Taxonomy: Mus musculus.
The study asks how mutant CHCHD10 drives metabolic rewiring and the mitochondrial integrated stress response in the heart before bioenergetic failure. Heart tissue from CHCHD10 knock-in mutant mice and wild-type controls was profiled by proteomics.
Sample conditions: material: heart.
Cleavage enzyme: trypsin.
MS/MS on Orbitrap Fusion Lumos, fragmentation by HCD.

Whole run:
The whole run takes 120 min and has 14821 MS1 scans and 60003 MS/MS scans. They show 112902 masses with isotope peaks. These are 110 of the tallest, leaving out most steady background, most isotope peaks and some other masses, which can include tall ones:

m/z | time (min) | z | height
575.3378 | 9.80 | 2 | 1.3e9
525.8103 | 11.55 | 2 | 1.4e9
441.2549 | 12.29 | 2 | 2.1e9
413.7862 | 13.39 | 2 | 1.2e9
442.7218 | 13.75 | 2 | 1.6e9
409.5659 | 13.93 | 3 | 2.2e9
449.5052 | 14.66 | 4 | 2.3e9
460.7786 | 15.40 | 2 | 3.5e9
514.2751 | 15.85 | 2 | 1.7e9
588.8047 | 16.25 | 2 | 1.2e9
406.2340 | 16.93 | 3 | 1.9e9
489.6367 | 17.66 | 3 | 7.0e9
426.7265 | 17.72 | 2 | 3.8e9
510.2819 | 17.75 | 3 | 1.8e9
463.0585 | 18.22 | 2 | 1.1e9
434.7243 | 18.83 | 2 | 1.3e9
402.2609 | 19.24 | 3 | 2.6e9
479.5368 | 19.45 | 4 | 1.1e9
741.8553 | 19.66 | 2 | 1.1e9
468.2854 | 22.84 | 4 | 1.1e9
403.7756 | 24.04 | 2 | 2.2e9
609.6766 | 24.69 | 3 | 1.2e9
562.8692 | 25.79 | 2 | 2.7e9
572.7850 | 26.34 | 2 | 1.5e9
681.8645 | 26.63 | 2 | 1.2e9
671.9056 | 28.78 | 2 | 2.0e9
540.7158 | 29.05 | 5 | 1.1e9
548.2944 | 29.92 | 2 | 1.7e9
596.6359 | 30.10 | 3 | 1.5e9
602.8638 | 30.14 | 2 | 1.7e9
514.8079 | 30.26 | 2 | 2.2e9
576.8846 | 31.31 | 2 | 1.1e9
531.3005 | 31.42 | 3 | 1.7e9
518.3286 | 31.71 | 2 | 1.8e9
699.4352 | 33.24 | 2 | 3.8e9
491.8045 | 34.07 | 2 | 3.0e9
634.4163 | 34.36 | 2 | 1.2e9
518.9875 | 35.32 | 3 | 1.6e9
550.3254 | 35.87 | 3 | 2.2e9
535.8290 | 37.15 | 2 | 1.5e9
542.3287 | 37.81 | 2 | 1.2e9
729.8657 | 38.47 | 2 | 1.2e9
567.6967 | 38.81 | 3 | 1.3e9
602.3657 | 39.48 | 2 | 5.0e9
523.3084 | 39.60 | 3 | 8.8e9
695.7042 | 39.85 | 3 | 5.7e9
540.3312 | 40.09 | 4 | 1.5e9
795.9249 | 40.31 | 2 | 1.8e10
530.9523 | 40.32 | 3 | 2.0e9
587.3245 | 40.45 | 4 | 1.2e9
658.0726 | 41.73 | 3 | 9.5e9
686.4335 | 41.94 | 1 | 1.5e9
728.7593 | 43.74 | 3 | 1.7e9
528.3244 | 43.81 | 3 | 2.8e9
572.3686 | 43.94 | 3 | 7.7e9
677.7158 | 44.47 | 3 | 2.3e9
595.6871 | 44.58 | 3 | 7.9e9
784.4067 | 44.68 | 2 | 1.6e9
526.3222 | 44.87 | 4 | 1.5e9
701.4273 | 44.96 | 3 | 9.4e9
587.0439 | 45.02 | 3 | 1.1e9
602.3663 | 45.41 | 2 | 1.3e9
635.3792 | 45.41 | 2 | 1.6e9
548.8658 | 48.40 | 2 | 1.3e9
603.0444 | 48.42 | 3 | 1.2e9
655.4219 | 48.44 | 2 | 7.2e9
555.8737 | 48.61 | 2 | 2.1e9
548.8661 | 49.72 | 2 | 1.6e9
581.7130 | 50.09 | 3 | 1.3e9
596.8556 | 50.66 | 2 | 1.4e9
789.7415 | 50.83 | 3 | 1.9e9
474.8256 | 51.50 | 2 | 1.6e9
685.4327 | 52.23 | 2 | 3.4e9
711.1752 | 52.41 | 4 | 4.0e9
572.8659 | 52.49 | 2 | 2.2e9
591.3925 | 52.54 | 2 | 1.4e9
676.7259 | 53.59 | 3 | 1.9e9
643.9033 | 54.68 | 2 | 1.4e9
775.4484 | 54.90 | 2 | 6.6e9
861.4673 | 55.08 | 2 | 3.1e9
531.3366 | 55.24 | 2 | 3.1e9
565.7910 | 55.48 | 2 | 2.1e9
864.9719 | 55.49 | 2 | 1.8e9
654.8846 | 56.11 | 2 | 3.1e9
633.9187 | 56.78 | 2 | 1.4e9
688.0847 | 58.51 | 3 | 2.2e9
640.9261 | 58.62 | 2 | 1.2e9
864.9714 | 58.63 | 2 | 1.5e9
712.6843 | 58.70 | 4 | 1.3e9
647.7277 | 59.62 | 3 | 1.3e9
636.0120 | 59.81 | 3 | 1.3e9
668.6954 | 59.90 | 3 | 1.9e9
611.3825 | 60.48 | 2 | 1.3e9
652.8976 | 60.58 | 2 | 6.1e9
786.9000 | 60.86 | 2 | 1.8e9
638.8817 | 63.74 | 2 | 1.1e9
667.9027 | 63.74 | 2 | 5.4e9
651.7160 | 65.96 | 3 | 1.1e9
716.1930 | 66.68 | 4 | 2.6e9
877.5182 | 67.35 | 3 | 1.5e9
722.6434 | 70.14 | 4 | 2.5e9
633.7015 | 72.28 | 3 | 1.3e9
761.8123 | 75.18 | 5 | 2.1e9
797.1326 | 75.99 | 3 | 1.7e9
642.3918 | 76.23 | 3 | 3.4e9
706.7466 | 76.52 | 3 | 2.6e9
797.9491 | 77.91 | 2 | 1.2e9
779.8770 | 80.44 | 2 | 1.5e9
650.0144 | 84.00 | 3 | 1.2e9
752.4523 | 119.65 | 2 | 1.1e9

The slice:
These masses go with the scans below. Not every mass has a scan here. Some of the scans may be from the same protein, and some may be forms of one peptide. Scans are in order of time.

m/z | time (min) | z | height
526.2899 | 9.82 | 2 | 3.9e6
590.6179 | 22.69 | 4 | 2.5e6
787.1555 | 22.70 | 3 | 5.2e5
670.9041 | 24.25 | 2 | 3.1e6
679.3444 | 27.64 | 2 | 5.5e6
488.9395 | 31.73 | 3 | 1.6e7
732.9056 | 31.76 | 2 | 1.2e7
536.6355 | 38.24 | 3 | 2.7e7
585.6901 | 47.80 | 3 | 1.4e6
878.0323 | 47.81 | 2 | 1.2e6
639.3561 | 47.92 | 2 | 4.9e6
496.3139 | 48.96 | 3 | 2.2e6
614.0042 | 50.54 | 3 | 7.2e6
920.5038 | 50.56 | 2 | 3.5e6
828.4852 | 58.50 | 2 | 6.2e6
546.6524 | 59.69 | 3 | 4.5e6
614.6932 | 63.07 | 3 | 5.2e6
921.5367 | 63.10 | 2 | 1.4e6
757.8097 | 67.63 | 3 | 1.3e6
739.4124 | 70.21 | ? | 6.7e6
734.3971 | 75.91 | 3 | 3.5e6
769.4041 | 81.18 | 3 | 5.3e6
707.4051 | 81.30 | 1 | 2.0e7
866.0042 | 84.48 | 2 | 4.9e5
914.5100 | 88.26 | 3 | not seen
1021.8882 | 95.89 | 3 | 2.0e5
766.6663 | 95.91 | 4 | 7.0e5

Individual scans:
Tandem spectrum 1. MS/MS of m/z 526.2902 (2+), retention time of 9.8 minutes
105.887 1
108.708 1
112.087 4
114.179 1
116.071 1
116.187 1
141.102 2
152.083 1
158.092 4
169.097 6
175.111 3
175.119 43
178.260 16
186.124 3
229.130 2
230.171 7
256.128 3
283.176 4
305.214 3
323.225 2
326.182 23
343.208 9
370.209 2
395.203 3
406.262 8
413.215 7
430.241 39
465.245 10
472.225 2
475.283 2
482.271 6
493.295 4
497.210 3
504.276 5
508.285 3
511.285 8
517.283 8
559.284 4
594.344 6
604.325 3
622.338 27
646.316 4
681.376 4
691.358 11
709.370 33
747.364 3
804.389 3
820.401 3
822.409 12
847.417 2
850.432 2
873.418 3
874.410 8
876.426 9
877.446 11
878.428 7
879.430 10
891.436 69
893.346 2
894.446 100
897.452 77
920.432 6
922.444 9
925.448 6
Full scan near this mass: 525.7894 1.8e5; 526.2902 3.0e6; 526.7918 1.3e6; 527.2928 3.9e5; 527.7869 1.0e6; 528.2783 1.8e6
Proposed peptide: [TMTpro]-TSESPAR
Probability correct: 99%
Protein: Cytoplasmic dynein 1 light intermediate chain 2 (Dync1li2, Q6PDL0)
Fragment annotation:
105.887 1 ?
108.708 1 ?
112.087 4 imm(R-NH3)
114.179 1 ?
116.071 1 ?
116.187 1 ?
141.102 2 ?
152.083 1 ?
158.092 4 y1-NH3
169.097 6 ?
175.111 3 ?
175.119 43 y1
178.260 16 ?
186.124 3 ?
229.130 2 y2-NH3
230.171 7 ?
256.128 3 internal SPA
283.176 4 ?
305.214 3 tag ion
323.225 2 ?
326.182 23 y3-NH3
343.208 9 y3
370.209 2 ?
395.203 3 ?
406.262 8 b1
413.215 7 y4-NH3
430.241 39 y4
465.245 10 ?
472.225 2 ?
475.283 2 b2-H2O
482.271 6 ?
493.295 4 b2
497.210 3 ?
504.276 5 ?
508.285 3 ?
511.285 8 ?
517.283 8 precursor-H2O²⁺
559.284 4 y5
594.344 6 a3
604.325 3 b3-H2O
622.338 27 b3
646.316 4 y6
681.376 4 a4
691.358 11 b4-H2O
709.370 33 b4
747.364 3 ?
804.389 3 ?
820.401 3 ?
822.409 12 ?
847.417 2 ?
850.432 2 ?
873.418 3 ?
874.410 8 ?
876.426 9 ?
877.446 11 ?
878.428 7 ?
879.430 10 ?
891.436 69 ?
893.346 2 ?
894.446 100 ?
897.452 77 ?
920.432 6 ?
922.444 9 ?
925.448 6 ?

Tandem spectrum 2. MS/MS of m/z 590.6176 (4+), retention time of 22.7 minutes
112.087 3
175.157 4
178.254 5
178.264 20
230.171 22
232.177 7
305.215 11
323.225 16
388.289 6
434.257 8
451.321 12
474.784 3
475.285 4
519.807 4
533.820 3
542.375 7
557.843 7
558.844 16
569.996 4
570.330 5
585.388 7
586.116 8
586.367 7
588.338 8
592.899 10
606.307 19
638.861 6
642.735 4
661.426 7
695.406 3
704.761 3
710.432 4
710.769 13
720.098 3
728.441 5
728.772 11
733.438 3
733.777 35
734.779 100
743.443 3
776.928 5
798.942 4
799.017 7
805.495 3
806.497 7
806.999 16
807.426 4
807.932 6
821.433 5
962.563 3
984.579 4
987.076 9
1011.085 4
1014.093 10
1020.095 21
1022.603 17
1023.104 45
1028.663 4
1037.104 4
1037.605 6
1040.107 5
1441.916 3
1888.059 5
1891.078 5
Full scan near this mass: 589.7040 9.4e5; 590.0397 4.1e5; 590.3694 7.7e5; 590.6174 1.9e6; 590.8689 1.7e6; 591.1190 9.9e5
Proposed peptide: [TMTpro]-EGDK[TMTpro]HTLSK[TMTpro]K[TMTpro]
Probability correct: 99%
Protein: Protein S100-A6 (S100a6, P14069)
Fragment annotation:
112.087 3 ?
175.157 4 ?
178.254 5 ?
178.264 20 ?
230.171 22 ?
232.177 7 ?
305.215 11 tag ion
323.225 16 ?
388.289 6 ?
434.257 8 b1
451.321 12 y1
474.784 3 ?
475.285 4 ?
519.807 4 b4²⁺
533.820 3 ?
542.375 7 y4²⁺
557.843 7 ?
558.844 16 ?
569.996 4 ?
570.330 5 ?
585.388 7 y7³⁺
586.116 8 precursor-H2O⁴⁺
586.367 7 precursor-NH3⁴⁺
588.338 8 b5²⁺
592.899 10 y5²⁺
606.307 19 b3
638.861 6 b6²⁺
642.735 4 y9³⁺
661.426 7 y6²⁺
695.406 3 b7²⁺
704.761 3 ?
710.432 4 ?
710.769 13 ?
720.098 3 ?
728.441 5 ?
728.772 11 ?
733.438 3 ?
733.777 35 ?
734.779 100 ?
743.443 3 ?
776.928 5 ?
798.942 4 ?
799.017 7 ?
805.495 3 ?
806.497 7 ?
806.999 16 ?
807.426 4 ?
807.932 6 ?
821.433 5 ?
962.563 3 ?
984.579 4 ?
987.076 9 ?
1011.085 4 ?
1014.093 10 ?
1020.095 21 ?
1022.603 17 ?
1023.104 45 ?
1028.663 4 ?
1037.104 4 ?
1037.605 6 ?
1040.107 5 ?
1441.916 3 ?
1888.059 5 ?
1891.078 5 ?

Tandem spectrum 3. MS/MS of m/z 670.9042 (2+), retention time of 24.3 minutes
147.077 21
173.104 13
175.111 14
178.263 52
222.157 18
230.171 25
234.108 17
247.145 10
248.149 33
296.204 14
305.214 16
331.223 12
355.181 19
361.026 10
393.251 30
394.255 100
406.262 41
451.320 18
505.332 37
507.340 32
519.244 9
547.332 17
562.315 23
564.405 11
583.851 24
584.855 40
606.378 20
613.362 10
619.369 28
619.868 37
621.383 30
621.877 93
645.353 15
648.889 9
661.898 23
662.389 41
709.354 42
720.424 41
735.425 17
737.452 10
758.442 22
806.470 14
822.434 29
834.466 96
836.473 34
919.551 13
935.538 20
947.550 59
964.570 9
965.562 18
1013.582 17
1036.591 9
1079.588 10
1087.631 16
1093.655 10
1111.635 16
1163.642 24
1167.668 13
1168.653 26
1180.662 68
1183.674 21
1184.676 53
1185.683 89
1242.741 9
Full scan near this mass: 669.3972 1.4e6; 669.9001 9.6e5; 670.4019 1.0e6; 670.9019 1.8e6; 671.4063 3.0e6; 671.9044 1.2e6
Proposed peptide: unknown

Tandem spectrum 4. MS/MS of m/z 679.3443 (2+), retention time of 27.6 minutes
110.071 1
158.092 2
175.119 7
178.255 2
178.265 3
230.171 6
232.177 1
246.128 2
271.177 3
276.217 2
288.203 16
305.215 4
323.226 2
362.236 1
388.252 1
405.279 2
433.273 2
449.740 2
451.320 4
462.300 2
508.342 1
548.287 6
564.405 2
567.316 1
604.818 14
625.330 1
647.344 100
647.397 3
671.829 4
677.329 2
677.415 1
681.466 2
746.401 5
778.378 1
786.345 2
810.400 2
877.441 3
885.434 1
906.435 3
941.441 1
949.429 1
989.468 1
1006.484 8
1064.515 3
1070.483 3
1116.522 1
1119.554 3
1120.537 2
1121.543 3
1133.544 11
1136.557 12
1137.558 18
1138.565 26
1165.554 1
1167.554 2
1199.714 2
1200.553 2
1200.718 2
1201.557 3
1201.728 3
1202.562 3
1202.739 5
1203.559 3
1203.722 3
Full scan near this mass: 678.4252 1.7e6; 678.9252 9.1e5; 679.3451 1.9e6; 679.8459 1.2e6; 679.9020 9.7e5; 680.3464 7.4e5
Proposed peptide: [TMTpro]-M[Oxidation]QTEMELR
Probability correct: 90%
Protein: Histone-lysine N-methyltransferase Smyd1 (Smyd1, P97443)
Fragment annotation:
110.071 1 ?
158.092 2 y1-NH3
175.119 7 y1
178.255 2 ?
178.265 3 ?
230.171 6 ?
232.177 1 ?
246.128 2 ?
271.177 3 y2-NH3
276.217 2 ?
288.203 16 y2
305.215 4 tag ion
323.226 2 ?
362.236 1 ?
388.252 1 ?
405.279 2 ?
433.273 2 ?
449.740 2 ?
451.320 4 ?
462.300 2 ?
508.342 1 ?
548.287 6 y4
564.405 2 ?
567.316 1 ?
604.818 14 ?
625.330 1 ?
647.344 100 precursor-CH4SO²⁺
647.397 3 ?
671.829 4 ?
677.329 2 y5
677.415 1 ?
681.466 2 ?
746.401 5 b4-CH4SO
778.378 1 y6
786.345 2 ?
810.400 2 b4
877.441 3 b5-CH4SO
885.434 1 ?
906.435 3 y7
941.441 1 b5
949.429 1 ?
989.468 1 ?
1006.484 8 b6-CH4SO
1064.515 3 ?
1070.483 3 b6
1116.522 1 ?
1119.554 3 ?
1120.537 2 ?
1121.543 3 ?
1133.544 11 ?
1136.557 12 ?
1137.558 18 ?
1138.565 26 ?
1165.554 1 b7-H2O
1167.554 2 ?
1199.714 2 ?
1200.553 2 ?
1200.718 2 ?
1201.557 3 ?
1201.728 3 ?
1202.562 3 ?
1202.739 5 ?
1203.559 3 ?
1203.722 3 ?

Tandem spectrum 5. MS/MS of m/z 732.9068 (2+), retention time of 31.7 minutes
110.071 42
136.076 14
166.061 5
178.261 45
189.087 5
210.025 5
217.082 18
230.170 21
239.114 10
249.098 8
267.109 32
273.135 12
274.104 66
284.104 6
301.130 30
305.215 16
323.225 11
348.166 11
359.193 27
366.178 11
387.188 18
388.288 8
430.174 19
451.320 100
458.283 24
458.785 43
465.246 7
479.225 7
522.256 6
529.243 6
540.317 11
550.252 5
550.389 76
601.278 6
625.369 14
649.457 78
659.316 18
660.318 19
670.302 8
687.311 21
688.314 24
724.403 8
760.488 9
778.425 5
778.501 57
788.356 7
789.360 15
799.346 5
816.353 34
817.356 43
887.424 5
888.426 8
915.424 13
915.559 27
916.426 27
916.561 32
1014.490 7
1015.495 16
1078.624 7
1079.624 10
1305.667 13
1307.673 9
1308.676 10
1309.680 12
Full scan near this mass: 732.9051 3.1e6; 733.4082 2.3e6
Proposed peptide: SEGLYHEVVK[TMTpro]
Probability correct: 99%
Protein: Histone-lysine N-methyltransferase Smyd1 (Smyd1, P97443)
Fragment annotation:
110.071 42 imm(H)
136.076 14 imm(Y)
166.061 5 ?
178.261 45 ?
189.087 5 a2
210.025 5 ?
217.082 18 b2
230.170 21 ?
239.114 10 internal HE-CO
249.098 8 internal HE-H2O
267.109 32 internal HE
273.135 12 internal YH-CO
274.104 66 b3
284.104 6 ?
301.130 30 internal YH
305.215 16 tag ion
323.225 11 ?
348.166 11 internal HEV-H2O
359.193 27 a4
366.178 11 internal HEV
387.188 18 b4
388.288 8 ?
430.174 19 internal YHE
451.320 100 y1
458.283 24 y5²⁺
458.785 43 ?
465.246 7 internal HEVV
479.225 7 ?
522.256 6 a5
529.243 6 internal YHEV
540.317 11 ?
550.252 5 b5
550.389 76 y2
601.278 6 ?
625.369 14 ?
649.457 78 y3
659.316 18 a6
660.318 19 ?
670.302 8 ?
687.311 21 b6
688.314 24 ?
724.403 8 ?
760.488 9 y4-H2O
778.425 5 ?
778.501 57 y4
788.356 7 a7
789.360 15 ?
799.346 5 ?
816.353 34 b7
817.356 43 ?
887.424 5 a8
888.426 8 ?
915.424 13 b8
915.559 27 y5
916.426 27 ?
916.561 32 ?
1014.490 7 b9
1015.495 16 ?
1078.624 7 y6
1079.624 10 ?
1305.667 13 ?
1307.673 9 ?
1308.676 10 ?
1309.680 12 ?

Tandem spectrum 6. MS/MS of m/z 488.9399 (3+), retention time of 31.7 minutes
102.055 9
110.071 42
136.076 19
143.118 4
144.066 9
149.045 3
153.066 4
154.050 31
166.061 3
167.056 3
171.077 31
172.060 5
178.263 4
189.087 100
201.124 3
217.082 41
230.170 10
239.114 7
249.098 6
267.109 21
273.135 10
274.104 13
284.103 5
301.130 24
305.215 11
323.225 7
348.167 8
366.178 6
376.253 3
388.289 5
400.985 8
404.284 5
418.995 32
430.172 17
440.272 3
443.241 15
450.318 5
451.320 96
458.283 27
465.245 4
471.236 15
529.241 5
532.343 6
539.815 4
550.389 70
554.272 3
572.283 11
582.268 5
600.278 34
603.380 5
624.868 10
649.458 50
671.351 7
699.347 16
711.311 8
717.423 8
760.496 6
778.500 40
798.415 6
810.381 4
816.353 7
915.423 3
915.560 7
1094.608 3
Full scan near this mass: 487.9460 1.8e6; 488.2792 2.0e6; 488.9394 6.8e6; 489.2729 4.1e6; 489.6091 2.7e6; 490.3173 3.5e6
Same neutral mass as scan 5, in a different charge state and at about the same time. Shared peaks include scan 5's b7, b8, y1, y2, y3, y4, y5 and y5²⁺.
Proposed peptide: SEGLYHEVVK[TMTpro]
Probability correct: 99%
Protein: Histone-lysine N-methyltransferase Smyd1 (Smyd1, P97443)
Fragment annotation:
102.055 9 imm(E)
110.071 42 imm(H)
136.076 19 imm(Y)
143.118 4 ?
144.066 9 ?
149.045 3 ?
153.066 4 ?
154.050 31 ?
166.061 3 ?
167.056 3 ?
171.077 31 ?
172.060 5 ?
178.263 4 ?
189.087 100 a2
201.124 3 ?
217.082 41 b2
230.170 10 ?
239.114 7 internal HE-CO
249.098 6 internal HE-H2O
267.109 21 internal HE
273.135 10 internal YH-CO
274.104 13 b3
284.103 5 ?
301.130 24 internal YH
305.215 11 tag ion
323.225 7 ?
348.167 8 internal HEV-H2O
366.178 6 internal HEV
376.253 3 ?
388.289 5 ?
400.985 8 ?
404.284 5 ?
418.995 32 ?
430.172 17 internal YHE
440.272 3 ?
443.241 15 ?
450.318 5 ?
451.320 96 y1
458.283 27 y5²⁺
465.245 4 internal HEVV
471.236 15 internal GLYH
529.241 5 internal YHEV
532.343 6 ?
539.815 4 y6²⁺
550.389 70 y2
554.272 3 ?
572.283 11 ?
582.268 5 ?
600.278 34 ?
603.380 5 ?
624.868 10 y8²⁺
649.458 50 y3
671.351 7 ?
699.347 16 ?
711.311 8 ?
717.423 8 ?
760.496 6 y4-H2O
778.500 40 y4
798.415 6 ?
810.381 4 ?
816.353 7 b7
915.423 3 b8
915.560 7 y5
1094.608 3 ?

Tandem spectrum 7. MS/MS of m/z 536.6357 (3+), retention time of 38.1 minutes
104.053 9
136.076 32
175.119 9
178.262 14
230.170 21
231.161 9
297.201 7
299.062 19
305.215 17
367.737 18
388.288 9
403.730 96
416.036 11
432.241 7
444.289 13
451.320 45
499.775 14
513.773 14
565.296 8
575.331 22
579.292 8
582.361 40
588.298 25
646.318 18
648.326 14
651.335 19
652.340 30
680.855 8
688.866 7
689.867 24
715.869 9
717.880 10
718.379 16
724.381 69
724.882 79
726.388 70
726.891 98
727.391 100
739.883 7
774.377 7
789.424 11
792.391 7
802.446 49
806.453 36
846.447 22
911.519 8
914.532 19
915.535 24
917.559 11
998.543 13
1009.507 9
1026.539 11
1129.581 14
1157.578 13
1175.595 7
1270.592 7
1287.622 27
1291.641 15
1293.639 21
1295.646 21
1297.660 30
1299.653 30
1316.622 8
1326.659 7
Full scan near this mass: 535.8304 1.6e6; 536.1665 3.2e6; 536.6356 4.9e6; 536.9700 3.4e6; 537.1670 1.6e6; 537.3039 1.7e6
Proposed peptide: [TMTpro]-RMVDGYMK[TMTpro]
Probability correct: 99%
Protein: Histone-lysine N-methyltransferase Smyd1 (Smyd1, P97443)
Fragment annotation:
104.053 9 imm(M)
136.076 32 imm(Y)
175.119 9 ?
178.262 14 ?
230.170 21 ?
231.161 9 b1²⁺
297.201 7 ?
299.062 19 ?
305.215 17 tag ion
367.737 18 ?
388.288 9 ?
403.730 96 b4²⁺
416.036 11 ?
432.241 7 b5²⁺
444.289 13 ?
451.320 45 y1
499.775 14 ?
513.773 14 b6²⁺
565.296 8 ?
575.331 22 b2-NH3
579.292 8 b7²⁺
582.361 40 y2
588.298 25 ?
646.318 18 ?
648.326 14 ?
651.335 19 ?
652.340 30 ?
680.855 8 ?
688.866 7 ?
689.867 24 ?
715.869 9 ?
717.880 10 ?
718.379 16 ?
724.381 69 ?
724.882 79 ?
726.388 70 ?
726.891 98 ?
727.391 100 ?
739.883 7 ?
774.377 7 ?
789.424 11 b4-NH3
792.391 7 ?
802.446 49 y4
806.453 36 b4
846.447 22 b5-NH3
911.519 8 ?
914.532 19 ?
915.535 24 ?
917.559 11 ?
998.543 13 a6
1009.507 9 b6-NH3
1026.539 11 b6
1129.581 14 y7-H2O
1157.578 13 b7
1175.595 7 ?
1270.592 7 ?
1287.622 27 ?
1291.641 15 ?
1293.639 21 ?
1295.646 21 ?
1297.660 30 ?
1299.653 30 ?
1316.622 8 ?
1326.659 7 ?

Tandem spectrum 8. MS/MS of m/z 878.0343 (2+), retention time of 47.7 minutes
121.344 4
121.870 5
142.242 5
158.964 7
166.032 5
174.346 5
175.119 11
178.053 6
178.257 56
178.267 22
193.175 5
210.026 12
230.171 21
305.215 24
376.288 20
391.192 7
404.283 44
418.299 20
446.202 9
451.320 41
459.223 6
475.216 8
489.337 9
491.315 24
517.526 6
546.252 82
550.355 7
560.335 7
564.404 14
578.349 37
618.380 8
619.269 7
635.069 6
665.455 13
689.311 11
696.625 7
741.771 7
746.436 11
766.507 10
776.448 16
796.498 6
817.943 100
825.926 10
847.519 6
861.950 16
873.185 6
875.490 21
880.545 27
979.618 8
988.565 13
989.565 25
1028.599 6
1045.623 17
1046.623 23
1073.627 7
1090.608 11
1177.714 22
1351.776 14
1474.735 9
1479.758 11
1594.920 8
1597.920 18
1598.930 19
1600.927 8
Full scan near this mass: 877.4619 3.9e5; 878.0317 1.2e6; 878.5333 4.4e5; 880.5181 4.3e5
Proposed peptide: [TMTpro]-VSSPTVNTTLK[TMTpro]
Probability correct: 99%
Protein: Kinesin light chain 4 (Klc4, Q9DBS5)
Fragment annotation:
121.344 4 ?
121.870 5 ?
142.242 5 ?
158.964 7 ?
166.032 5 ?
174.346 5 ?
175.119 11 ?
178.053 6 ?
178.257 56 ?
178.267 22 ?
193.175 5 ?
210.026 12 ?
230.171 21 ?
305.215 24 tag ion
376.288 20 a1
391.192 7 ?
404.283 44 b1
418.299 20 ?
446.202 9 ?
451.320 41 y1
459.223 6 ?
475.216 8 ?
489.337 9 ?
491.315 24 b2
517.526 6 ?
546.252 82 ?
550.355 7 a3
560.335 7 b3-H2O
564.404 14 y2
578.349 37 b3
618.380 8 ?
619.269 7 ?
635.069 6 ?
665.455 13 y3
689.311 11 ?
696.625 7 ?
741.771 7 ?
746.436 11 ?
766.507 10 y4
776.448 16 b5
796.498 6 ?
817.943 100 ?
825.926 10 ?
847.519 6 ?
861.950 16 ?
873.185 6 ?
875.490 21 ?
880.545 27 y5
979.618 8 y6
988.565 13 ?
989.565 25 b7
1028.599 6 ?
1045.623 17 ?
1046.623 23 ?
1073.627 7 ?
1090.608 11 b8
1177.714 22 y8
1351.776 14 y10
1474.735 9 ?
1479.758 11 ?
1594.920 8 ?
1597.920 18 ?
1598.930 19 ?
1600.927 8 ?

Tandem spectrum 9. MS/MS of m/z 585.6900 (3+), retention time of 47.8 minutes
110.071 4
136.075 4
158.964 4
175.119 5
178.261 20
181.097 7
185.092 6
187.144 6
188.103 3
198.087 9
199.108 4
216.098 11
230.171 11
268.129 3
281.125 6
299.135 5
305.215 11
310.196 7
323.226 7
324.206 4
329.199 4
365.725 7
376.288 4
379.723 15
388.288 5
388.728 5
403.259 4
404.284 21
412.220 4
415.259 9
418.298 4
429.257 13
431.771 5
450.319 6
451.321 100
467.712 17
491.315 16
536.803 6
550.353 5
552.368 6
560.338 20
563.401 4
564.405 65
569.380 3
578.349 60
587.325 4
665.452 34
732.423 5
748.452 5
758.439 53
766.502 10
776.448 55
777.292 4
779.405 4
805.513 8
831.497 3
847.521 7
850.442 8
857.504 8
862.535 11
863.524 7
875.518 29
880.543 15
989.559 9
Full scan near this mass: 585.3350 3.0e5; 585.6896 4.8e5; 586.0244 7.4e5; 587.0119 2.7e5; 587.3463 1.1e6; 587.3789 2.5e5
Same neutral mass as scan 8, at another charge and at about the same time. The peaks in common include that scan's b3, b5, b7, y1, y2, y3, y4 and y5.
Proposed peptide: [TMTpro]-VSSPTVNTTLK[TMTpro]
Probability correct: 99%
Protein: Kinesin light chain 4 (Klc4, Q9DBS5)
Fragment annotation:
110.071 4 ?
136.075 4 ?
158.964 4 ?
175.119 5 ?
178.261 20 ?
181.097 7 internal PT-H2O
185.092 6 internal SP
187.144 6 ?
188.103 3 internal NT-CO
198.087 9 internal NT-H2O
199.108 4 internal PT
216.098 11 internal NT
230.171 11 ?
268.129 3 ?
281.125 6 ?
299.135 5 ?
305.215 11 tag ion
310.196 7 ?
323.226 7 ?
324.206 4 ?
329.199 4 ?
365.725 7 ?
376.288 4 a1
379.723 15 ?
388.288 5 ?
388.728 5 ?
403.259 4 ?
404.284 21 b1
412.220 4 internal PTVN
415.259 9 ?
418.298 4 ?
429.257 13 ?
431.771 5 y5-H2O²⁺
450.319 6 ?
451.321 100 y1
467.712 17 ?
491.315 16 b2
536.803 6 ?
550.353 5 a3
552.368 6 ?
560.338 20 b3-H2O
563.401 4 ?
564.405 65 y2
569.380 3 ?
578.349 60 b3
587.325 4 ?
665.452 34 y3
732.423 5 ?
748.452 5 a5
758.439 53 b5-H2O
766.502 10 y4
776.448 55 b5
777.292 4 ?
779.405 4 ?
805.513 8 ?
831.497 3 ?
847.521 7 a6
850.442 8 ?
857.504 8 b6-H2O
862.535 11 y5-H2O
863.524 7 y5-NH3
875.518 29 b6
880.543 15 y5
989.559 9 b7

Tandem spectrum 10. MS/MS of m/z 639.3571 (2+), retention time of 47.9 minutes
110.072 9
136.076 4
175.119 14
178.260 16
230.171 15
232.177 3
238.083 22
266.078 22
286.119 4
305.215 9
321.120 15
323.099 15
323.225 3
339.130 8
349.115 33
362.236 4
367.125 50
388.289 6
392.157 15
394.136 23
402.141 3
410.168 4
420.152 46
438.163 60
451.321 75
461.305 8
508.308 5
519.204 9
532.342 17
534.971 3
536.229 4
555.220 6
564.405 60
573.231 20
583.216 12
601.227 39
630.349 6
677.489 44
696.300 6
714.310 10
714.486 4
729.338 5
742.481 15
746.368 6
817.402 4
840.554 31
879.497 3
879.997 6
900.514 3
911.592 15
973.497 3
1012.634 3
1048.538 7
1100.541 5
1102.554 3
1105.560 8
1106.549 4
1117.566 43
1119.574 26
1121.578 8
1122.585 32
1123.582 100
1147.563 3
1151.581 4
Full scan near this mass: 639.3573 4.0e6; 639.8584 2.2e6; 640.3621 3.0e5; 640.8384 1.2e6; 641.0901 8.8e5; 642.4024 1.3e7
Proposed peptide: [TMTpro]-GVAGPM[Oxidation]GRGR
Probability correct: 40%
Also possible: anything else 60%
Protein: RNA-binding protein 33 (Rbm33, Q9CXK9), if the peptide is right
Fragment annotation:
110.072 9 ?
136.076 4 ?
175.119 14 y1
178.260 16 ?
230.171 15 ?
232.177 3 ?
238.083 22 ?
266.078 22 ?
286.119 4 ?
305.215 9 tag ion
321.120 15 ?
323.099 15 ?
323.225 3 ?
339.130 8 ?
349.115 33 ?
362.236 4 b1
367.125 50 ?
388.289 6 ?
392.157 15 ?
394.136 23 ?
402.141 3 ?
410.168 4 ?
420.152 46 ?
438.163 60 ?
451.321 75 ?
461.305 8 b2
508.308 5 ?
519.204 9 ?
532.342 17 b3
534.971 3 ?
536.229 4 ?
555.220 6 ?
564.405 60 ?
573.231 20 ?
583.216 12 ?
601.227 39 ?
630.349 6 precursor-H2O²⁺
677.489 44 ?
696.300 6 ?
714.310 10 ?
714.486 4 ?
729.338 5 ?
742.481 15 ?
746.368 6 y7
817.402 4 y8
840.554 31 ?
879.497 3 ?
879.997 6 ?
900.514 3 ?
911.592 15 ?
973.497 3 ?
1012.634 3 ?
1048.538 7 ?
1100.541 5 ?
1102.554 3 ?
1105.560 8 ?
1106.549 4 ?
1117.566 43 ?
1119.574 26 ?
1121.578 8 ?
1122.585 32 ?
1123.582 100 ?
1147.563 3 ?
1151.581 4 ?

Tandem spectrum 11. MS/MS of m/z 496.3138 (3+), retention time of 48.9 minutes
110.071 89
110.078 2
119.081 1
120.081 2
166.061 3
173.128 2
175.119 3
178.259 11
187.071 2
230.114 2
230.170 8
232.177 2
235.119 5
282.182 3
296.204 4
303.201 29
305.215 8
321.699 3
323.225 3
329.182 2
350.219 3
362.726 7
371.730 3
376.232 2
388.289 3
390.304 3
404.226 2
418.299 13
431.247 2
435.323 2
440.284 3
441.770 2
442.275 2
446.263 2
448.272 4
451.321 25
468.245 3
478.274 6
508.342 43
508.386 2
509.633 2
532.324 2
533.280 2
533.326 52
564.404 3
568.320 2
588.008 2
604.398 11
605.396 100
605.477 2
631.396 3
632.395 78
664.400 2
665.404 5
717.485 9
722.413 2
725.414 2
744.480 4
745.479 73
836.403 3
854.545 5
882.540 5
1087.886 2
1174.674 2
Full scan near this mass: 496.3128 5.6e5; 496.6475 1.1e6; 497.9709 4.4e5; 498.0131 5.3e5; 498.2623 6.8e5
Proposed peptide: [TMTpro]-IDVLHPGK[TMTpro]
Probability correct: 99%
Protein: Small ribosomal subunit protein eS24 (Rps24, P62849)
Fragment annotation:
110.071 89 imm(H)
110.078 2 ?
119.081 1 ?
120.081 2 ?
166.061 3 ?
173.128 2 ?
175.119 3 ?
178.259 11 ?
187.071 2 ?
230.114 2 ?
230.170 8 ?
232.177 2 ?
235.119 5 internal HP
282.182 3 ?
296.204 4 ?
303.201 29 y3²⁺
305.215 8 tag ion
321.699 3 ?
323.225 3 ?
329.182 2 ?
350.219 3 internal VLH
362.726 7 ?
371.730 3 y4²⁺
376.232 2 ?
388.289 3 ?
390.304 3 a1
404.226 2 ?
418.299 13 b1
431.247 2 ?
435.323 2 ?
440.284 3 ?
441.770 2 b5²⁺
442.275 2 b5²⁺+i
446.263 2 ?
448.272 4 ?
451.321 25 y1
468.245 3 ?
478.274 6 ?
508.342 43 y2
508.386 2 ?
509.633 2 ?
532.324 2 ?
533.280 2 ?
533.326 52 b2
564.404 3 ?
568.320 2 ?
588.008 2 ?
604.398 11 a3
605.396 100 y3
605.477 2 ?
631.396 3 ?
632.395 78 b3
664.400 2 ?
665.404 5 ?
717.485 9 a4
722.413 2 ?
725.414 2 ?
744.480 4 ?
745.479 73 b4
836.403 3 ?
854.545 5 a5
882.540 5 b5
1087.886 2 ?
1174.674 2 ?

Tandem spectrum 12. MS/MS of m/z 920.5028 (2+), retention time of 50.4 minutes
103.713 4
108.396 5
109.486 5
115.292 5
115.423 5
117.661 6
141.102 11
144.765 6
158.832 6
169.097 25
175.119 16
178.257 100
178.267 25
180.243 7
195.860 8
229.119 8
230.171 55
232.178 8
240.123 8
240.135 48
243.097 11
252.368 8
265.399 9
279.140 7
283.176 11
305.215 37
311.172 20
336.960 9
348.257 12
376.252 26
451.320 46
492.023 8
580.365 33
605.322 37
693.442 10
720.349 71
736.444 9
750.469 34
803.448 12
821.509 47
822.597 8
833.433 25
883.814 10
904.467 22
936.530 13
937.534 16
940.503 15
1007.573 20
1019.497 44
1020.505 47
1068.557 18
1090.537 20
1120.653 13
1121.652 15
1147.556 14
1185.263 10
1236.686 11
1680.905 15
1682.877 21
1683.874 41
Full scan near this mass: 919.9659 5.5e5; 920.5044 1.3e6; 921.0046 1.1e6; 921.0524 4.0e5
Proposed peptide: [TMTpro]-ANDDLADAGLEK[TMTpro]
Probability correct: 99%
Protein: Ras-related GTP-binding protein C (Rragc, Q99K70) (or a close relative)
Fragment annotation:
103.713 4 ?
108.396 5 ?
109.486 5 ?
115.292 5 ?
115.423 5 ?
117.661 6 ?
141.102 11 ?
144.765 6 ?
158.832 6 ?
169.097 25 ?
175.119 16 ?
178.257 100 ?
178.267 25 ?
180.243 7 ?
195.860 8 ?
229.119 8 internal DL
230.171 55 ?
232.178 8 ?
240.123 8 ?
240.135 48 ?
243.097 11 ?
252.368 8 ?
265.399 9 ?
279.140 7 ?
283.176 11 ?
305.215 37 tag ion
311.172 20 ?
336.960 9 ?
348.257 12 a1
376.252 26 b1
451.320 46 y1
492.023 8 ?
580.365 33 y2
605.322 37 b3
693.442 10 y3
720.349 71 b4
736.444 9 ?
750.469 34 y4
803.448 12 ?
821.509 47 y5
822.597 8 ?
833.433 25 b5
883.814 10 ?
904.467 22 b6
936.530 13 y6
937.534 16 ?
940.503 15 ?
1007.573 20 y7
1019.497 44 b7
1020.505 47 b7+i
1068.557 18 ?
1090.537 20 b8
1120.653 13 y8
1121.652 15 y8+i
1147.556 14 b9
1185.263 10 ?
1236.686 11 ?
1680.905 15 ?
1682.877 21 ?
1683.874 41 ?

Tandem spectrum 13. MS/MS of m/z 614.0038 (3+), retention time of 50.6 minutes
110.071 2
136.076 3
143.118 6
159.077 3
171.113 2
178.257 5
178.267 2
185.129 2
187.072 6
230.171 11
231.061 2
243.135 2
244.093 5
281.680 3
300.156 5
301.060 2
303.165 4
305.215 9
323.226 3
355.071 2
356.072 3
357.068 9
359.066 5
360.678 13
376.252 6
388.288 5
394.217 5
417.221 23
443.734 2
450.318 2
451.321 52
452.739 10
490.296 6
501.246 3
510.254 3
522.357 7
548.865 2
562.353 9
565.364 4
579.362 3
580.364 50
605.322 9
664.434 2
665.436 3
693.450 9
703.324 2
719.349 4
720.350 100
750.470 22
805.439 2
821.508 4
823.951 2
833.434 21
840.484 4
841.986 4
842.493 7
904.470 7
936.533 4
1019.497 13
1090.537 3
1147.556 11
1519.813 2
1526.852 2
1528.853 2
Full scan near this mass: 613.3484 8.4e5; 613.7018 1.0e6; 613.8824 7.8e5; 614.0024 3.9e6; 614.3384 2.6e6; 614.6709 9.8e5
Same neutral mass as scan 12, at another charge and at about the same time. Recurring here: that scan's b8, b9, y1, y2, y3, y4, y5 and y6.
Proposed peptide: [TMTpro]-ANDDLADAGLEK[TMTpro]
Probability correct: 99%
Protein: Ras-related GTP-binding protein C (Rragc, Q99K70) (or a close relative)
Fragment annotation:
110.071 2 ?
136.076 3 ?
143.118 6 internal GL-CO
159.077 3 internal AD-CO
171.113 2 internal GL
178.257 5 ?
178.267 2 ?
185.129 2 internal LA
187.072 6 internal AD
230.171 11 ?
231.061 2 internal DD
243.135 2 internal LE
244.093 5 internal DAG
281.680 3 y2-H2O²⁺
300.156 5 internal DLA
301.060 2 ?
303.165 4 ?
305.215 9 tag ion
323.226 3 ?
355.071 2 ?
356.072 3 ?
357.068 9 ?
359.066 5 ?
360.678 13 ?
376.252 6 b1
388.288 5 ?
394.217 5 ?
417.221 23 ?
443.734 2 ?
450.318 2 ?
451.321 52 y1
452.739 10 ?
490.296 6 b2
501.246 3 ?
510.254 3 ?
522.357 7 ?
548.865 2 ?
562.353 9 y2-H2O
565.364 4 ?
579.362 3 ?
580.364 50 y2
605.322 9 b3
664.434 2 ?
665.436 3 ?
693.450 9 y3
703.324 2 b4-NH3
719.349 4 ?
720.350 100 b4
750.470 22 y4
805.439 2 a5
821.508 4 y5
823.951 2 ?
833.434 21 b5
840.484 4 ?
841.986 4 ?
842.493 7 ?
904.470 7 b6
936.533 4 y6
1019.497 13 b7
1090.537 3 b8
1147.556 11 b9
1519.813 2 ?
1526.852 2 ?
1528.853 2 ?

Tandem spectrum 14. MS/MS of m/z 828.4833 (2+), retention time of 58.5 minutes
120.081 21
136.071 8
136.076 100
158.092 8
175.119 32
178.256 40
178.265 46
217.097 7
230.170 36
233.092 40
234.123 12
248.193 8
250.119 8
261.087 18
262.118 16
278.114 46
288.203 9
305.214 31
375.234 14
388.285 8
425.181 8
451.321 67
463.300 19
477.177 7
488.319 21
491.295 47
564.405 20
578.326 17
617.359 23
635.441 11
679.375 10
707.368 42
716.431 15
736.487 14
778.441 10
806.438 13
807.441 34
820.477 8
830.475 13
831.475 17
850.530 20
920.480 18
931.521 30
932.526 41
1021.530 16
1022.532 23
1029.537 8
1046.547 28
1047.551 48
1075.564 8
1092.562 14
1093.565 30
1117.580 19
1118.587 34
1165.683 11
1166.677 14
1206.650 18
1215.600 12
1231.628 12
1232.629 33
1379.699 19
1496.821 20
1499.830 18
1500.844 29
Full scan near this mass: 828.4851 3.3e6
Proposed peptide: [TMTpro]-WSEVNTAIK[TMTpro]
Probability correct: 99%
Protein: Ribose-5-phosphate isomerase (Rpia, P47968)
Fragment annotation:
120.081 21 ?
136.071 8 ?
136.076 100 ?
158.092 8 ?
175.119 32 ?
178.256 40 ?
178.265 46 ?
217.097 7 ?
230.170 36 ?
233.092 40 ?
234.123 12 ?
248.193 8 ?
250.119 8 ?
261.087 18 ?
262.118 16 ?
278.114 46 ?
288.203 9 ?
305.214 31 tag ion
375.234 14 ?
388.285 8 ?
425.181 8 ?
451.321 67 y1
463.300 19 a1
477.177 7 ?
488.319 21 ?
491.295 47 b1
564.405 20 y2
578.326 17 b2
617.359 23 ?
635.441 11 y3
679.375 10 a3
707.368 42 b3
716.431 15 ?
736.487 14 y4
778.441 10 a4
806.438 13 b4
807.441 34 ?
820.477 8 ?
830.475 13 ?
831.475 17 ?
850.530 20 y5
920.480 18 b5
931.521 30 ?
932.526 41 ?
1021.530 16 b6
1022.532 23 ?
1029.537 8 ?
1046.547 28 ?
1047.551 48 ?
1075.564 8 ?
1092.562 14 b7
1093.565 30 ?
1117.580 19 ?
1118.587 34 ?
1165.683 11 y8
1166.677 14 y8+i
1206.650 18 ?
1215.600 12 ?
1231.628 12 ?
1232.629 33 ?
1379.699 19 ?
1496.821 20 ?
1499.830 18 ?
1500.844 29 ?

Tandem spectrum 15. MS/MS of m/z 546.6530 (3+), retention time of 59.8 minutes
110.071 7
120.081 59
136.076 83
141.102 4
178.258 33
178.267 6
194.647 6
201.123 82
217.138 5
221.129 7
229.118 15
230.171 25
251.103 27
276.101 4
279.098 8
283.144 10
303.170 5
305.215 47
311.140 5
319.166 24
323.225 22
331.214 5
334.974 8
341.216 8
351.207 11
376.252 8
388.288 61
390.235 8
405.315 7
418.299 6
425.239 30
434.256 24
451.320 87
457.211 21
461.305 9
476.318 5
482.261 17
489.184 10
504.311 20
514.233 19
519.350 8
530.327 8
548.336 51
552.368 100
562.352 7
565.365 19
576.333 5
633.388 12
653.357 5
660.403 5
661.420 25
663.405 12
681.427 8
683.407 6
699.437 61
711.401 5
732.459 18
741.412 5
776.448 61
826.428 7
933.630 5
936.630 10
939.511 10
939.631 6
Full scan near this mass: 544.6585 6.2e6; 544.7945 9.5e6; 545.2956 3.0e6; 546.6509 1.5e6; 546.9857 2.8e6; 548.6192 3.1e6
Proposed peptide: DLK[TMTpro]DYFTK[TMTpro]
Probability correct: 99%
Protein: Heterogeneous nuclear ribonucleoprotein A/B (Hnrnpab, Q99020)
Fragment annotation:
110.071 7 ?
120.081 59 imm(F)
136.076 83 imm(Y)
141.102 4 ?
178.258 33 ?
178.267 6 ?
194.647 6 ?
201.123 82 a2
217.138 5 ?
221.129 7 ?
229.118 15 b2
230.171 25 ?
251.103 27 internal DY-CO
276.101 4 ?
279.098 8 internal DY
283.144 10 internal YF-CO
303.170 5 ?
305.215 47 tag ion
311.140 5 internal YF
319.166 24 ?
323.225 22 ?
331.214 5 b3²⁺
334.974 8 ?
341.216 8 y3-H2O²⁺
351.207 11 ?
376.252 8 ?
388.288 61 ?
390.235 8 ?
405.315 7 ?
418.299 6 ?
425.239 30 ?
434.256 24 ?
451.320 87 y1
457.211 21 ?
461.305 9 ?
476.318 5 ?
482.261 17 ?
489.184 10 ?
504.311 20 ?
514.233 19 ?
519.350 8 ?
530.327 8 ?
548.336 51 internal K[TMTpro]D
552.368 100 y2
562.352 7 ?
565.365 19 ?
576.333 5 ?
633.388 12 ?
653.357 5 ?
660.403 5 ?
661.420 25 b3
663.405 12 ?
681.427 8 y3-H2O
683.407 6 ?
699.437 61 y3
711.401 5 internal K[TMTpro]DY
732.459 18 ?
741.412 5 ?
776.448 61 b4
826.428 7 ?
933.630 5 ?
936.630 10 ?
939.511 10 b5
939.631 6 ?

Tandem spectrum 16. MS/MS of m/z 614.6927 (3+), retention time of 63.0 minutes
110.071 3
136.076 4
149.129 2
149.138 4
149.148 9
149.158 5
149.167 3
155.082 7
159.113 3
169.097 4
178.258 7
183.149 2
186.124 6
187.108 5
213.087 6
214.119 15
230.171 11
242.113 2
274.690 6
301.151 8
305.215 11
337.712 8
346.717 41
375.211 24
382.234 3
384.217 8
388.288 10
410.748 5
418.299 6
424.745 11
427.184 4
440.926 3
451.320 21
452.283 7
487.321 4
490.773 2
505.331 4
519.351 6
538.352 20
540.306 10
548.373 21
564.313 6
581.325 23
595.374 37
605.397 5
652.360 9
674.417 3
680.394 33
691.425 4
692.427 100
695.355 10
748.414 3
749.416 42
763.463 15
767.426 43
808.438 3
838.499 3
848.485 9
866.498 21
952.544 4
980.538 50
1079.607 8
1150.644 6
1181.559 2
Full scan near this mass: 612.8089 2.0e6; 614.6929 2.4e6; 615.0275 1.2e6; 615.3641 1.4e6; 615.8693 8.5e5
Proposed peptide: [TMTpro]-FEVSVNVAPGSK[TMTpro]
Probability correct: 99%
Protein: Inter alpha-trypsin inhibitor, heavy chain 4 (Itih4, A6X935)
Fragment annotation:
110.071 3 ?
136.076 4 ?
149.129 2 ?
149.138 4 ?
149.148 9 ?
149.158 5 ?
149.167 3 ?
155.082 7 internal PG
159.113 3 internal VS-CO
169.097 4 internal AP
178.258 7 ?
183.149 2 ?
186.124 6 internal VN-CO
187.108 5 internal VS
213.087 6 ?
214.119 15 internal VN
230.171 11 ?
242.113 2 internal PGS
274.690 6 ?
301.151 8 internal SVN
305.215 11 tag ion
337.712 8 y4-H2O²⁺
346.717 41 y4²⁺
375.211 24 ?
382.234 3 y5²⁺
384.217 8 ?
388.288 10 ?
410.748 5 ?
418.299 6 ?
424.745 11 ?
427.184 4 ?
440.926 3 ?
451.320 21 y1
452.283 7 b1
487.321 4 ?
490.773 2 ?
505.331 4 ?
519.351 6 ?
538.352 20 y2
540.306 10 ?
548.373 21 ?
564.313 6 ?
581.325 23 b2
595.374 37 y3
605.397 5 ?
652.360 9 ?
674.417 3 y4-H2O
680.394 33 b3
691.425 4 ?
692.427 100 y4
695.355 10 ?
748.414 3 ?
749.416 42 b4-H2O
763.463 15 y5
767.426 43 b4
808.438 3 ?
838.499 3 a5
848.485 9 b5-H2O
866.498 21 b5
952.544 4 a6
980.538 50 b6
1079.607 8 b7
1150.644 6 b8
1181.559 2 ?

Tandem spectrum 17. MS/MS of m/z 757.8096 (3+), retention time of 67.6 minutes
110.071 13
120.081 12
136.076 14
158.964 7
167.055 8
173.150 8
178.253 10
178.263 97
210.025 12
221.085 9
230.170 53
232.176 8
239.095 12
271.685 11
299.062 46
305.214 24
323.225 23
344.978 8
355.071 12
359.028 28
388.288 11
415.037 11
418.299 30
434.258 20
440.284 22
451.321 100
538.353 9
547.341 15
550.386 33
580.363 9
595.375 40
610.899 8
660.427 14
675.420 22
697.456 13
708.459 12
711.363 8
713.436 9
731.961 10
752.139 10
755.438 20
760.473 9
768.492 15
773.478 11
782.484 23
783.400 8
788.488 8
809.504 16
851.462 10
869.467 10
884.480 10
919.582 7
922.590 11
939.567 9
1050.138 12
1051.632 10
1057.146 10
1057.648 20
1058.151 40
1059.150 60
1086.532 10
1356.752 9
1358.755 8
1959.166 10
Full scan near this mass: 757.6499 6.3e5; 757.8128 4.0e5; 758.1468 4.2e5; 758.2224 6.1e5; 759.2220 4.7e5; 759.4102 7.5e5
Proposed peptide: [TMTpro]-ELIQK[TMTpro]ELTIGSK[TMTpro]
Probability correct: 99%
Protein: Protein S100-A6 (S100a6, P14069)
Fragment annotation:
110.071 13 ?
120.081 12 ?
136.076 14 ?
158.964 7 ?
167.055 8 ?
173.150 8 ?
178.253 10 ?
178.263 97 ?
210.025 12 ?
221.085 9 ?
230.170 53 ?
232.176 8 ?
239.095 12 ?
271.685 11 ?
299.062 46 ?
305.214 24 tag ion
323.225 23 ?
344.978 8 ?
355.071 12 ?
359.028 28 ?
388.288 11 ?
415.037 11 ?
418.299 30 ?
434.258 20 b1
440.284 22 ?
451.321 100 y1
538.353 9 y2
547.341 15 b2
550.386 33 ?
580.363 9 ?
595.375 40 y3
610.899 8 b5²⁺
660.427 14 b3
675.420 22 b6²⁺
697.456 13 ?
708.459 12 y4
711.363 8 ?
713.436 9 ?
731.961 10 b7²⁺
752.139 10 precursor-NH3³⁺
755.438 20 ?
760.473 9 ?
768.492 15 ?
773.478 11 b8-H2O²⁺
782.484 23 b8²⁺
783.400 8 ?
788.488 8 b4
809.504 16 y5
851.462 10 ?
869.467 10 ?
884.480 10 ?
919.582 7 y11²⁺
922.590 11 y6
939.567 9 ?
1050.138 12 ?
1051.632 10 y7
1057.146 10 ?
1057.648 20 ?
1058.151 40 ?
1059.150 60 ?
1086.532 10 ?
1356.752 9 ?
1358.755 8 ?
1959.166 10 ?

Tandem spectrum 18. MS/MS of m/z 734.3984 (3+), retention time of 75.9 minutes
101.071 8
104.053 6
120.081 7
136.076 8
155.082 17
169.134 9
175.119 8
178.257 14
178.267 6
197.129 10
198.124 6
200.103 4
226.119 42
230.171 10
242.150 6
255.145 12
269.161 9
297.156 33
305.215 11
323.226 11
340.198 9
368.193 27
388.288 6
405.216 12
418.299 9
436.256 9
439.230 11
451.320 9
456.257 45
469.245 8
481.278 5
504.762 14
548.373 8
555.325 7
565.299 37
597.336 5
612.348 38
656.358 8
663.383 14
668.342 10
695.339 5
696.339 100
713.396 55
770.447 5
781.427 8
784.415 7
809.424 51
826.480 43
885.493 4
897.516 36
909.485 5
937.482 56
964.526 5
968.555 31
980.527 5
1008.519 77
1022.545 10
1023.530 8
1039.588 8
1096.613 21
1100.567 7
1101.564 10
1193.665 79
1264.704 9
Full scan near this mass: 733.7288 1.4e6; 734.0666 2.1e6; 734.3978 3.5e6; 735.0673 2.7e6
Proposed peptide: [TMTpro]-MEMLQAPGAAAITGVPSPR
Probability correct: 99%
Protein: Myotonin-protein kinase (Dmpk, P54265)
Fragment annotation:
101.071 8 imm(Q)
104.053 6 imm(M)
120.081 7 ?
136.076 8 ?
155.082 17 internal PG
169.134 9 internal VP-CO
175.119 8 y1
178.257 14 ?
178.267 6 ?
197.129 10 internal VP
198.124 6 ?
200.103 4 internal QA
226.119 42 internal APG
230.171 10 ?
242.150 6 internal LQ
255.145 12 y2-NH3
269.161 9 y5-H2O²⁺
297.156 33 internal QAP
305.215 11 tag ion
323.226 11 ?
340.198 9 ?
368.193 27 internal PGAAA
388.288 6 ?
405.216 12 ?
418.299 9 ?
436.256 9 b1
439.230 11 y4-NH3
451.320 9 ?
456.257 45 y4
469.245 8 ?
481.278 5 internal PGAAAI
504.762 14 ?
548.373 8 ?
555.325 7 y5
565.299 37 b2
597.336 5 y13²⁺
612.348 38 y6
656.358 8 ?
663.383 14 ?
668.342 10 a3
695.339 5 ?
696.339 100 b3
713.396 55 y7
770.447 5 ?
781.427 8 a4
784.415 7 ?
809.424 51 b4
826.480 43 y8
885.493 4 ?
897.516 36 y9
909.485 5 a5
937.482 56 b5
964.526 5 ?
968.555 31 y10
980.527 5 a6
1008.519 77 b6
1022.545 10 ?
1023.530 8 ?
1039.588 8 y11
1096.613 21 y12
1100.567 7 ?
1101.564 10 ?
1193.665 79 y13
1264.704 9 y14

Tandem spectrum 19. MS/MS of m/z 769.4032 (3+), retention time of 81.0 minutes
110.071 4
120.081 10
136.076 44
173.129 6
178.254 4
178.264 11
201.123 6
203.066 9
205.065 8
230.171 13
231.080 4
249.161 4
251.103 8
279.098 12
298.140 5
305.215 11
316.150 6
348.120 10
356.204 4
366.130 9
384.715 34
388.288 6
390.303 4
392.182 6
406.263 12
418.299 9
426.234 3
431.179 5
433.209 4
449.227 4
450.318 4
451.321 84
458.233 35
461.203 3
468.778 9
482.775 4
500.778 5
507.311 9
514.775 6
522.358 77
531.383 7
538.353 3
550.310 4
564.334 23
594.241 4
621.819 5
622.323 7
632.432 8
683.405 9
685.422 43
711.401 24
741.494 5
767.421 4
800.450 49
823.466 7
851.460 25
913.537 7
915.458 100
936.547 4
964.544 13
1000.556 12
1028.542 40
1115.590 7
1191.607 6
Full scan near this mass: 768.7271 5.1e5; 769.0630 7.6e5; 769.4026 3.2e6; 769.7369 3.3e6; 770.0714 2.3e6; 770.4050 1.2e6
Proposed peptide: [TMTpro]-TTGFGM[Oxidation]IYDSLDYAK[TMTpro]
Probability correct: 99%
Protein: Small ribosomal subunit protein eS24 (Rps24, P62849)
Fragment annotation:
110.071 4 ?
120.081 10 imm(F)
136.076 44 imm(Y)
173.129 6 internal SL-CO
178.254 4 ?
178.264 11 ?
201.123 6 internal SL
203.066 9 internal DS
205.065 8 internal GM[Oxidation]
230.171 13 ?
231.080 4 ?
249.161 4 ?
251.103 8 internal YD-CO
279.098 12 internal YD
298.140 5 internal DSL-H2O
305.215 11 tag ion
316.150 6 internal DSL
348.120 10 internal YDS-H2O
356.204 4 ?
366.130 9 internal YDS
384.715 34 ?
388.288 6 ?
390.303 4 ?
392.182 6 internal IYD
406.263 12 b1
418.299 9 ?
426.234 3 ?
431.179 5 internal DSLD
433.209 4 ?
449.227 4 ?
450.318 4 ?
451.321 84 y1
458.233 35 ?
461.203 3 ?
468.778 9 ?
482.775 4 ?
500.778 5 ?
507.311 9 b2
514.775 6 ?
522.358 77 y2
531.383 7 ?
538.353 3 ?
550.310 4 ?
564.334 23 b3
594.241 4 ?
621.819 5 ?
622.323 7 ?
632.432 8 ?
683.405 9 a4
685.422 43 y3
711.401 24 b4
741.494 5 ?
767.421 4 ?
800.450 49 y4
823.466 7 ?
851.460 25 b6-CH4SO
913.537 7 y5
915.458 100 b6
936.547 4 ?
964.544 13 b7-CH4SO
1000.556 12 y6
1028.542 40 b7
1115.590 7 y7
1191.607 6 b8

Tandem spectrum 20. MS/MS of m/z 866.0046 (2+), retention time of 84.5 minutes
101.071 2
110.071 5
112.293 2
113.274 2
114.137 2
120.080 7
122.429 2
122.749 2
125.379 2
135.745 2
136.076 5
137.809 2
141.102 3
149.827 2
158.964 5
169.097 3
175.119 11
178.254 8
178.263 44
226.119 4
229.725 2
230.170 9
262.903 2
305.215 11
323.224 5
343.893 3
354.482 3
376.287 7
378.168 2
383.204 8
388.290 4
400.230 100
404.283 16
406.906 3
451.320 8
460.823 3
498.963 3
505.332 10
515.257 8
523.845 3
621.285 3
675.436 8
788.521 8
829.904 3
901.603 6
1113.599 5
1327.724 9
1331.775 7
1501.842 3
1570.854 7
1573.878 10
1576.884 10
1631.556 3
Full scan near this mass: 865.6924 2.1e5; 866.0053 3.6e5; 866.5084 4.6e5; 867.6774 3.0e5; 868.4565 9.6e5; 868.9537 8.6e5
Proposed peptide: [TMTpro]-VTIGLLSLDDPQR
Probability correct: 99%
Protein: Inter alpha-trypsin inhibitor, heavy chain 4 (Itih4, A6X935)
Fragment annotation:
101.071 2 imm(Q)
110.071 5 ?
112.293 2 ?
113.274 2 ?
114.137 2 ?
120.080 7 ?
122.429 2 ?
122.749 2 ?
125.379 2 ?
135.745 2 ?
136.076 5 ?
137.809 2 ?
141.102 3 ?
149.827 2 ?
158.964 5 ?
169.097 3 ?
175.119 11 y1
178.254 8 ?
178.263 44 ?
226.119 4 internal PQ
229.725 2 ?
230.170 9 ?
262.903 2 ?
305.215 11 tag ion
323.224 5 ?
343.893 3 ?
354.482 3 ?
376.287 7 a1
378.168 2 ?
383.204 8 y3-NH3
388.290 4 ?
400.230 100 y3
404.283 16 b1
406.906 3 ?
451.320 8 ?
460.823 3 ?
498.963 3 ?
505.332 10 b2
515.257 8 y4
523.845 3 ?
621.285 3 ?
675.436 8 b4
788.521 8 b5
829.904 3 ?
901.603 6 b6
1113.599 5 y10
1327.724 9 y12
1331.775 7 b10
1501.842 3 ?
1570.854 7 ?
1573.878 10 ?
1576.884 10 ?
1631.556 3 ?

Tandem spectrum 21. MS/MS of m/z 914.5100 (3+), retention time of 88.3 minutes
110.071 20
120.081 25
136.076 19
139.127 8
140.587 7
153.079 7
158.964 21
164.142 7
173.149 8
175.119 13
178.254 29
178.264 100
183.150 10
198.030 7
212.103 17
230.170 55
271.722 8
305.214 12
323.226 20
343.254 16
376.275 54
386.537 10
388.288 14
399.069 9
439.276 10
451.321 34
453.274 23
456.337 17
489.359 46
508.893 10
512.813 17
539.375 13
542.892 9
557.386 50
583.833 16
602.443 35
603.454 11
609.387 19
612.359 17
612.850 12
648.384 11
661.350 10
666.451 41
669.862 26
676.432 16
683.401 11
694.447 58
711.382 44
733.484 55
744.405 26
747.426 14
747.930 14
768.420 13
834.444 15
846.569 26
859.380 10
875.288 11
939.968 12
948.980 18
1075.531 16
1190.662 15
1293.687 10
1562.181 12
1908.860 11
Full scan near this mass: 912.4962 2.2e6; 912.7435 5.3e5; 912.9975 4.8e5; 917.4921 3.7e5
Proposed peptide: not identified

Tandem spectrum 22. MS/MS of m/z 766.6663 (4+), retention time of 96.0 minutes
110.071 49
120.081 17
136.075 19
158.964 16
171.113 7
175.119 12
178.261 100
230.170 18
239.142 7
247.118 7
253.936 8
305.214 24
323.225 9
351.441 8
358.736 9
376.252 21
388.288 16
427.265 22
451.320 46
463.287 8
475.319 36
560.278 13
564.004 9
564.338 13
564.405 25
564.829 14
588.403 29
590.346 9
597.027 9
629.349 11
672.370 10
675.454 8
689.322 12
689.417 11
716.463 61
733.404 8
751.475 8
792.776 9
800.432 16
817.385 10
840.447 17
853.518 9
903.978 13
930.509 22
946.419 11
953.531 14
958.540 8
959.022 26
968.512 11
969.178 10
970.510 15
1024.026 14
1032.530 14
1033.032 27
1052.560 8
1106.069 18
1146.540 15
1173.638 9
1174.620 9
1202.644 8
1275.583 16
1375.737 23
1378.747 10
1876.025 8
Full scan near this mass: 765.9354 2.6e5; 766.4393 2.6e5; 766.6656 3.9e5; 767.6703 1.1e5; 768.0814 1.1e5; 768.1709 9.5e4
Proposed peptide: [TMTpro]-AVIQHFQEK[TMTpro]VESLEQEAANER
Probability correct: 99%
Protein: Amyloid-beta precursor protein (App, P12023)
Fragment annotation:
110.071 49 imm(H)
120.081 17 imm(F)
136.075 19 ?
158.964 16 ?
171.113 7 ?
175.119 12 y1
178.261 100 ?
230.170 18 ?
239.142 7 ?
247.118 7 ?
253.936 8 ?
305.214 24 tag ion
323.225 9 ?
351.441 8 ?
358.736 9 ?
376.252 21 b1
388.288 16 ?
427.265 22 b5²⁺
451.320 46 ?
463.287 8 ?
475.319 36 b2
560.278 13 y5
564.004 9 b9³⁺
564.338 13 b9³⁺+i
564.405 25 ?
564.829 14 b7²⁺
588.403 29 b3
590.346 9 ?
597.027 9 b10³⁺
629.349 11 b8²⁺
672.370 10 ?
675.454 8 ?
689.322 12 y6
689.417 11 ?
716.463 61 b4
733.404 8 ?
751.475 8 ?
792.776 9 ?
800.432 16 ?
817.385 10 y7
840.447 17 ?
853.518 9 b5
903.978 13 y13²⁺
930.509 22 ?
946.419 11 y8
953.531 14 ?
958.540 8 ?
959.022 26 ?
968.512 11 ?
969.178 10 ?
970.510 15 ?
1024.026 14 y15-NH3²⁺
1032.530 14 y15²⁺
1033.032 27 y15²⁺+i
1052.560 8 ?
1106.069 18 y16²⁺
1146.540 15 y10
1173.638 9 ?
1174.620 9 ?
1202.644 8 ?
1275.583 16 y11
1375.737 23 ?
1378.747 10 ?
1876.025 8 ?

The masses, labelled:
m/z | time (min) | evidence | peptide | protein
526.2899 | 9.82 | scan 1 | [TMTpro]-TSESPAR | Dync1li2
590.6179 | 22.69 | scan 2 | [TMTpro]-EGDK[TMTpro]HTLSK[TMTpro]K[TMTpro] | S100a6
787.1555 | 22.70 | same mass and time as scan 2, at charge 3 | [TMTpro]-EGDK[TMTpro]HTLSK[TMTpro]K[TMTpro] | S100a6
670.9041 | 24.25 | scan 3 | unknown | -
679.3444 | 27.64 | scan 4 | [TMTpro]-M[Oxidation]QTEMELR | Smyd1
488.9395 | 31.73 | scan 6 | SEGLYHEVVK[TMTpro] | Smyd1
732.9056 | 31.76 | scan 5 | SEGLYHEVVK[TMTpro] | Smyd1
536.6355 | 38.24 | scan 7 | [TMTpro]-RMVDGYMK[TMTpro] | Smyd1
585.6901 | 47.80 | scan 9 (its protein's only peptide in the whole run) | [TMTpro]-VSSPTVNTTLK[TMTpro] | Klc4 (rests on one peptide)
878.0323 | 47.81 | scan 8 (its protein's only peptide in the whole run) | [TMTpro]-VSSPTVNTTLK[TMTpro] | Klc4 (rests on one peptide)
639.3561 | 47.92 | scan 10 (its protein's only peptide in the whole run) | [TMTpro]-GVAGPM[Oxidation]GRGR (only a guess) | Rbm33, if the peptide is right (rests on one peptide)
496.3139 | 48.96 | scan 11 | [TMTpro]-IDVLHPGK[TMTpro] | Rps24
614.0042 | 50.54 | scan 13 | [TMTpro]-ANDDLADAGLEK[TMTpro] | Rragc (or a close relative)
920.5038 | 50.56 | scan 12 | [TMTpro]-ANDDLADAGLEK[TMTpro] | Rragc (or a close relative)
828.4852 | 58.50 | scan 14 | [TMTpro]-WSEVNTAIK[TMTpro] | Rpia
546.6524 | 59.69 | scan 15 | DLK[TMTpro]DYFTK[TMTpro] | Hnrnpab
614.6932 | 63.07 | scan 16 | [TMTpro]-FEVSVNVAPGSK[TMTpro] | Itih4
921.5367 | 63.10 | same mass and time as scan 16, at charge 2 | [TMTpro]-FEVSVNVAPGSK[TMTpro] | Itih4
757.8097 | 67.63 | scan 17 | [TMTpro]-ELIQK[TMTpro]ELTIGSK[TMTpro] | S100a6
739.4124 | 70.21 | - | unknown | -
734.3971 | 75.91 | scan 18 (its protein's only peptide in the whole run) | [TMTpro]-MEMLQAPGAAAITGVPSPR | Dmpk (rests on one peptide)
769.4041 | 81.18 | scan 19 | [TMTpro]-TTGFGM[Oxidation]IYDSLDYAK[TMTpro] | Rps24
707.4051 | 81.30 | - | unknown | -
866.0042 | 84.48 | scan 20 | [TMTpro]-VTIGLLSLDDPQR | Itih4
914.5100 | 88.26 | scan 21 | unknown | -
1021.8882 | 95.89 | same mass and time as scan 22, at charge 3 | [TMTpro]-AVIQHFQEK[TMTpro]VESLEQEAANER | App
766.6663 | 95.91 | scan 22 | [TMTpro]-AVIQHFQEK[TMTpro]VESLEQEAANER | App

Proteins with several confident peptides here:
- Scans 2 and 17: 2 peptides of Protein S100-A6 (S100a6, P14069). These scans cover residues 23-32 and 36-47 of its 89 residues.
- Scans 4, 5, 6 and 7: 3 peptides of Histone-lysine N-methyltransferase Smyd1 (Smyd1, P97443). These scans cover residues 321-330, 376-383 and 442-449 of its 490 residues.
- Scans 11 and 19: 2 peptides of Small ribosomal subunit protein eS24 (Rps24, P62849). These scans cover residues 25-32 and 69-83 of its 133 residues.
- Scans 16 and 20: 2 peptides of Inter alpha-trypsin inhibitor, heavy chain 4 (Itih4, A6X935). These scans cover residues 128-139 and 855-867 of its 942 residues.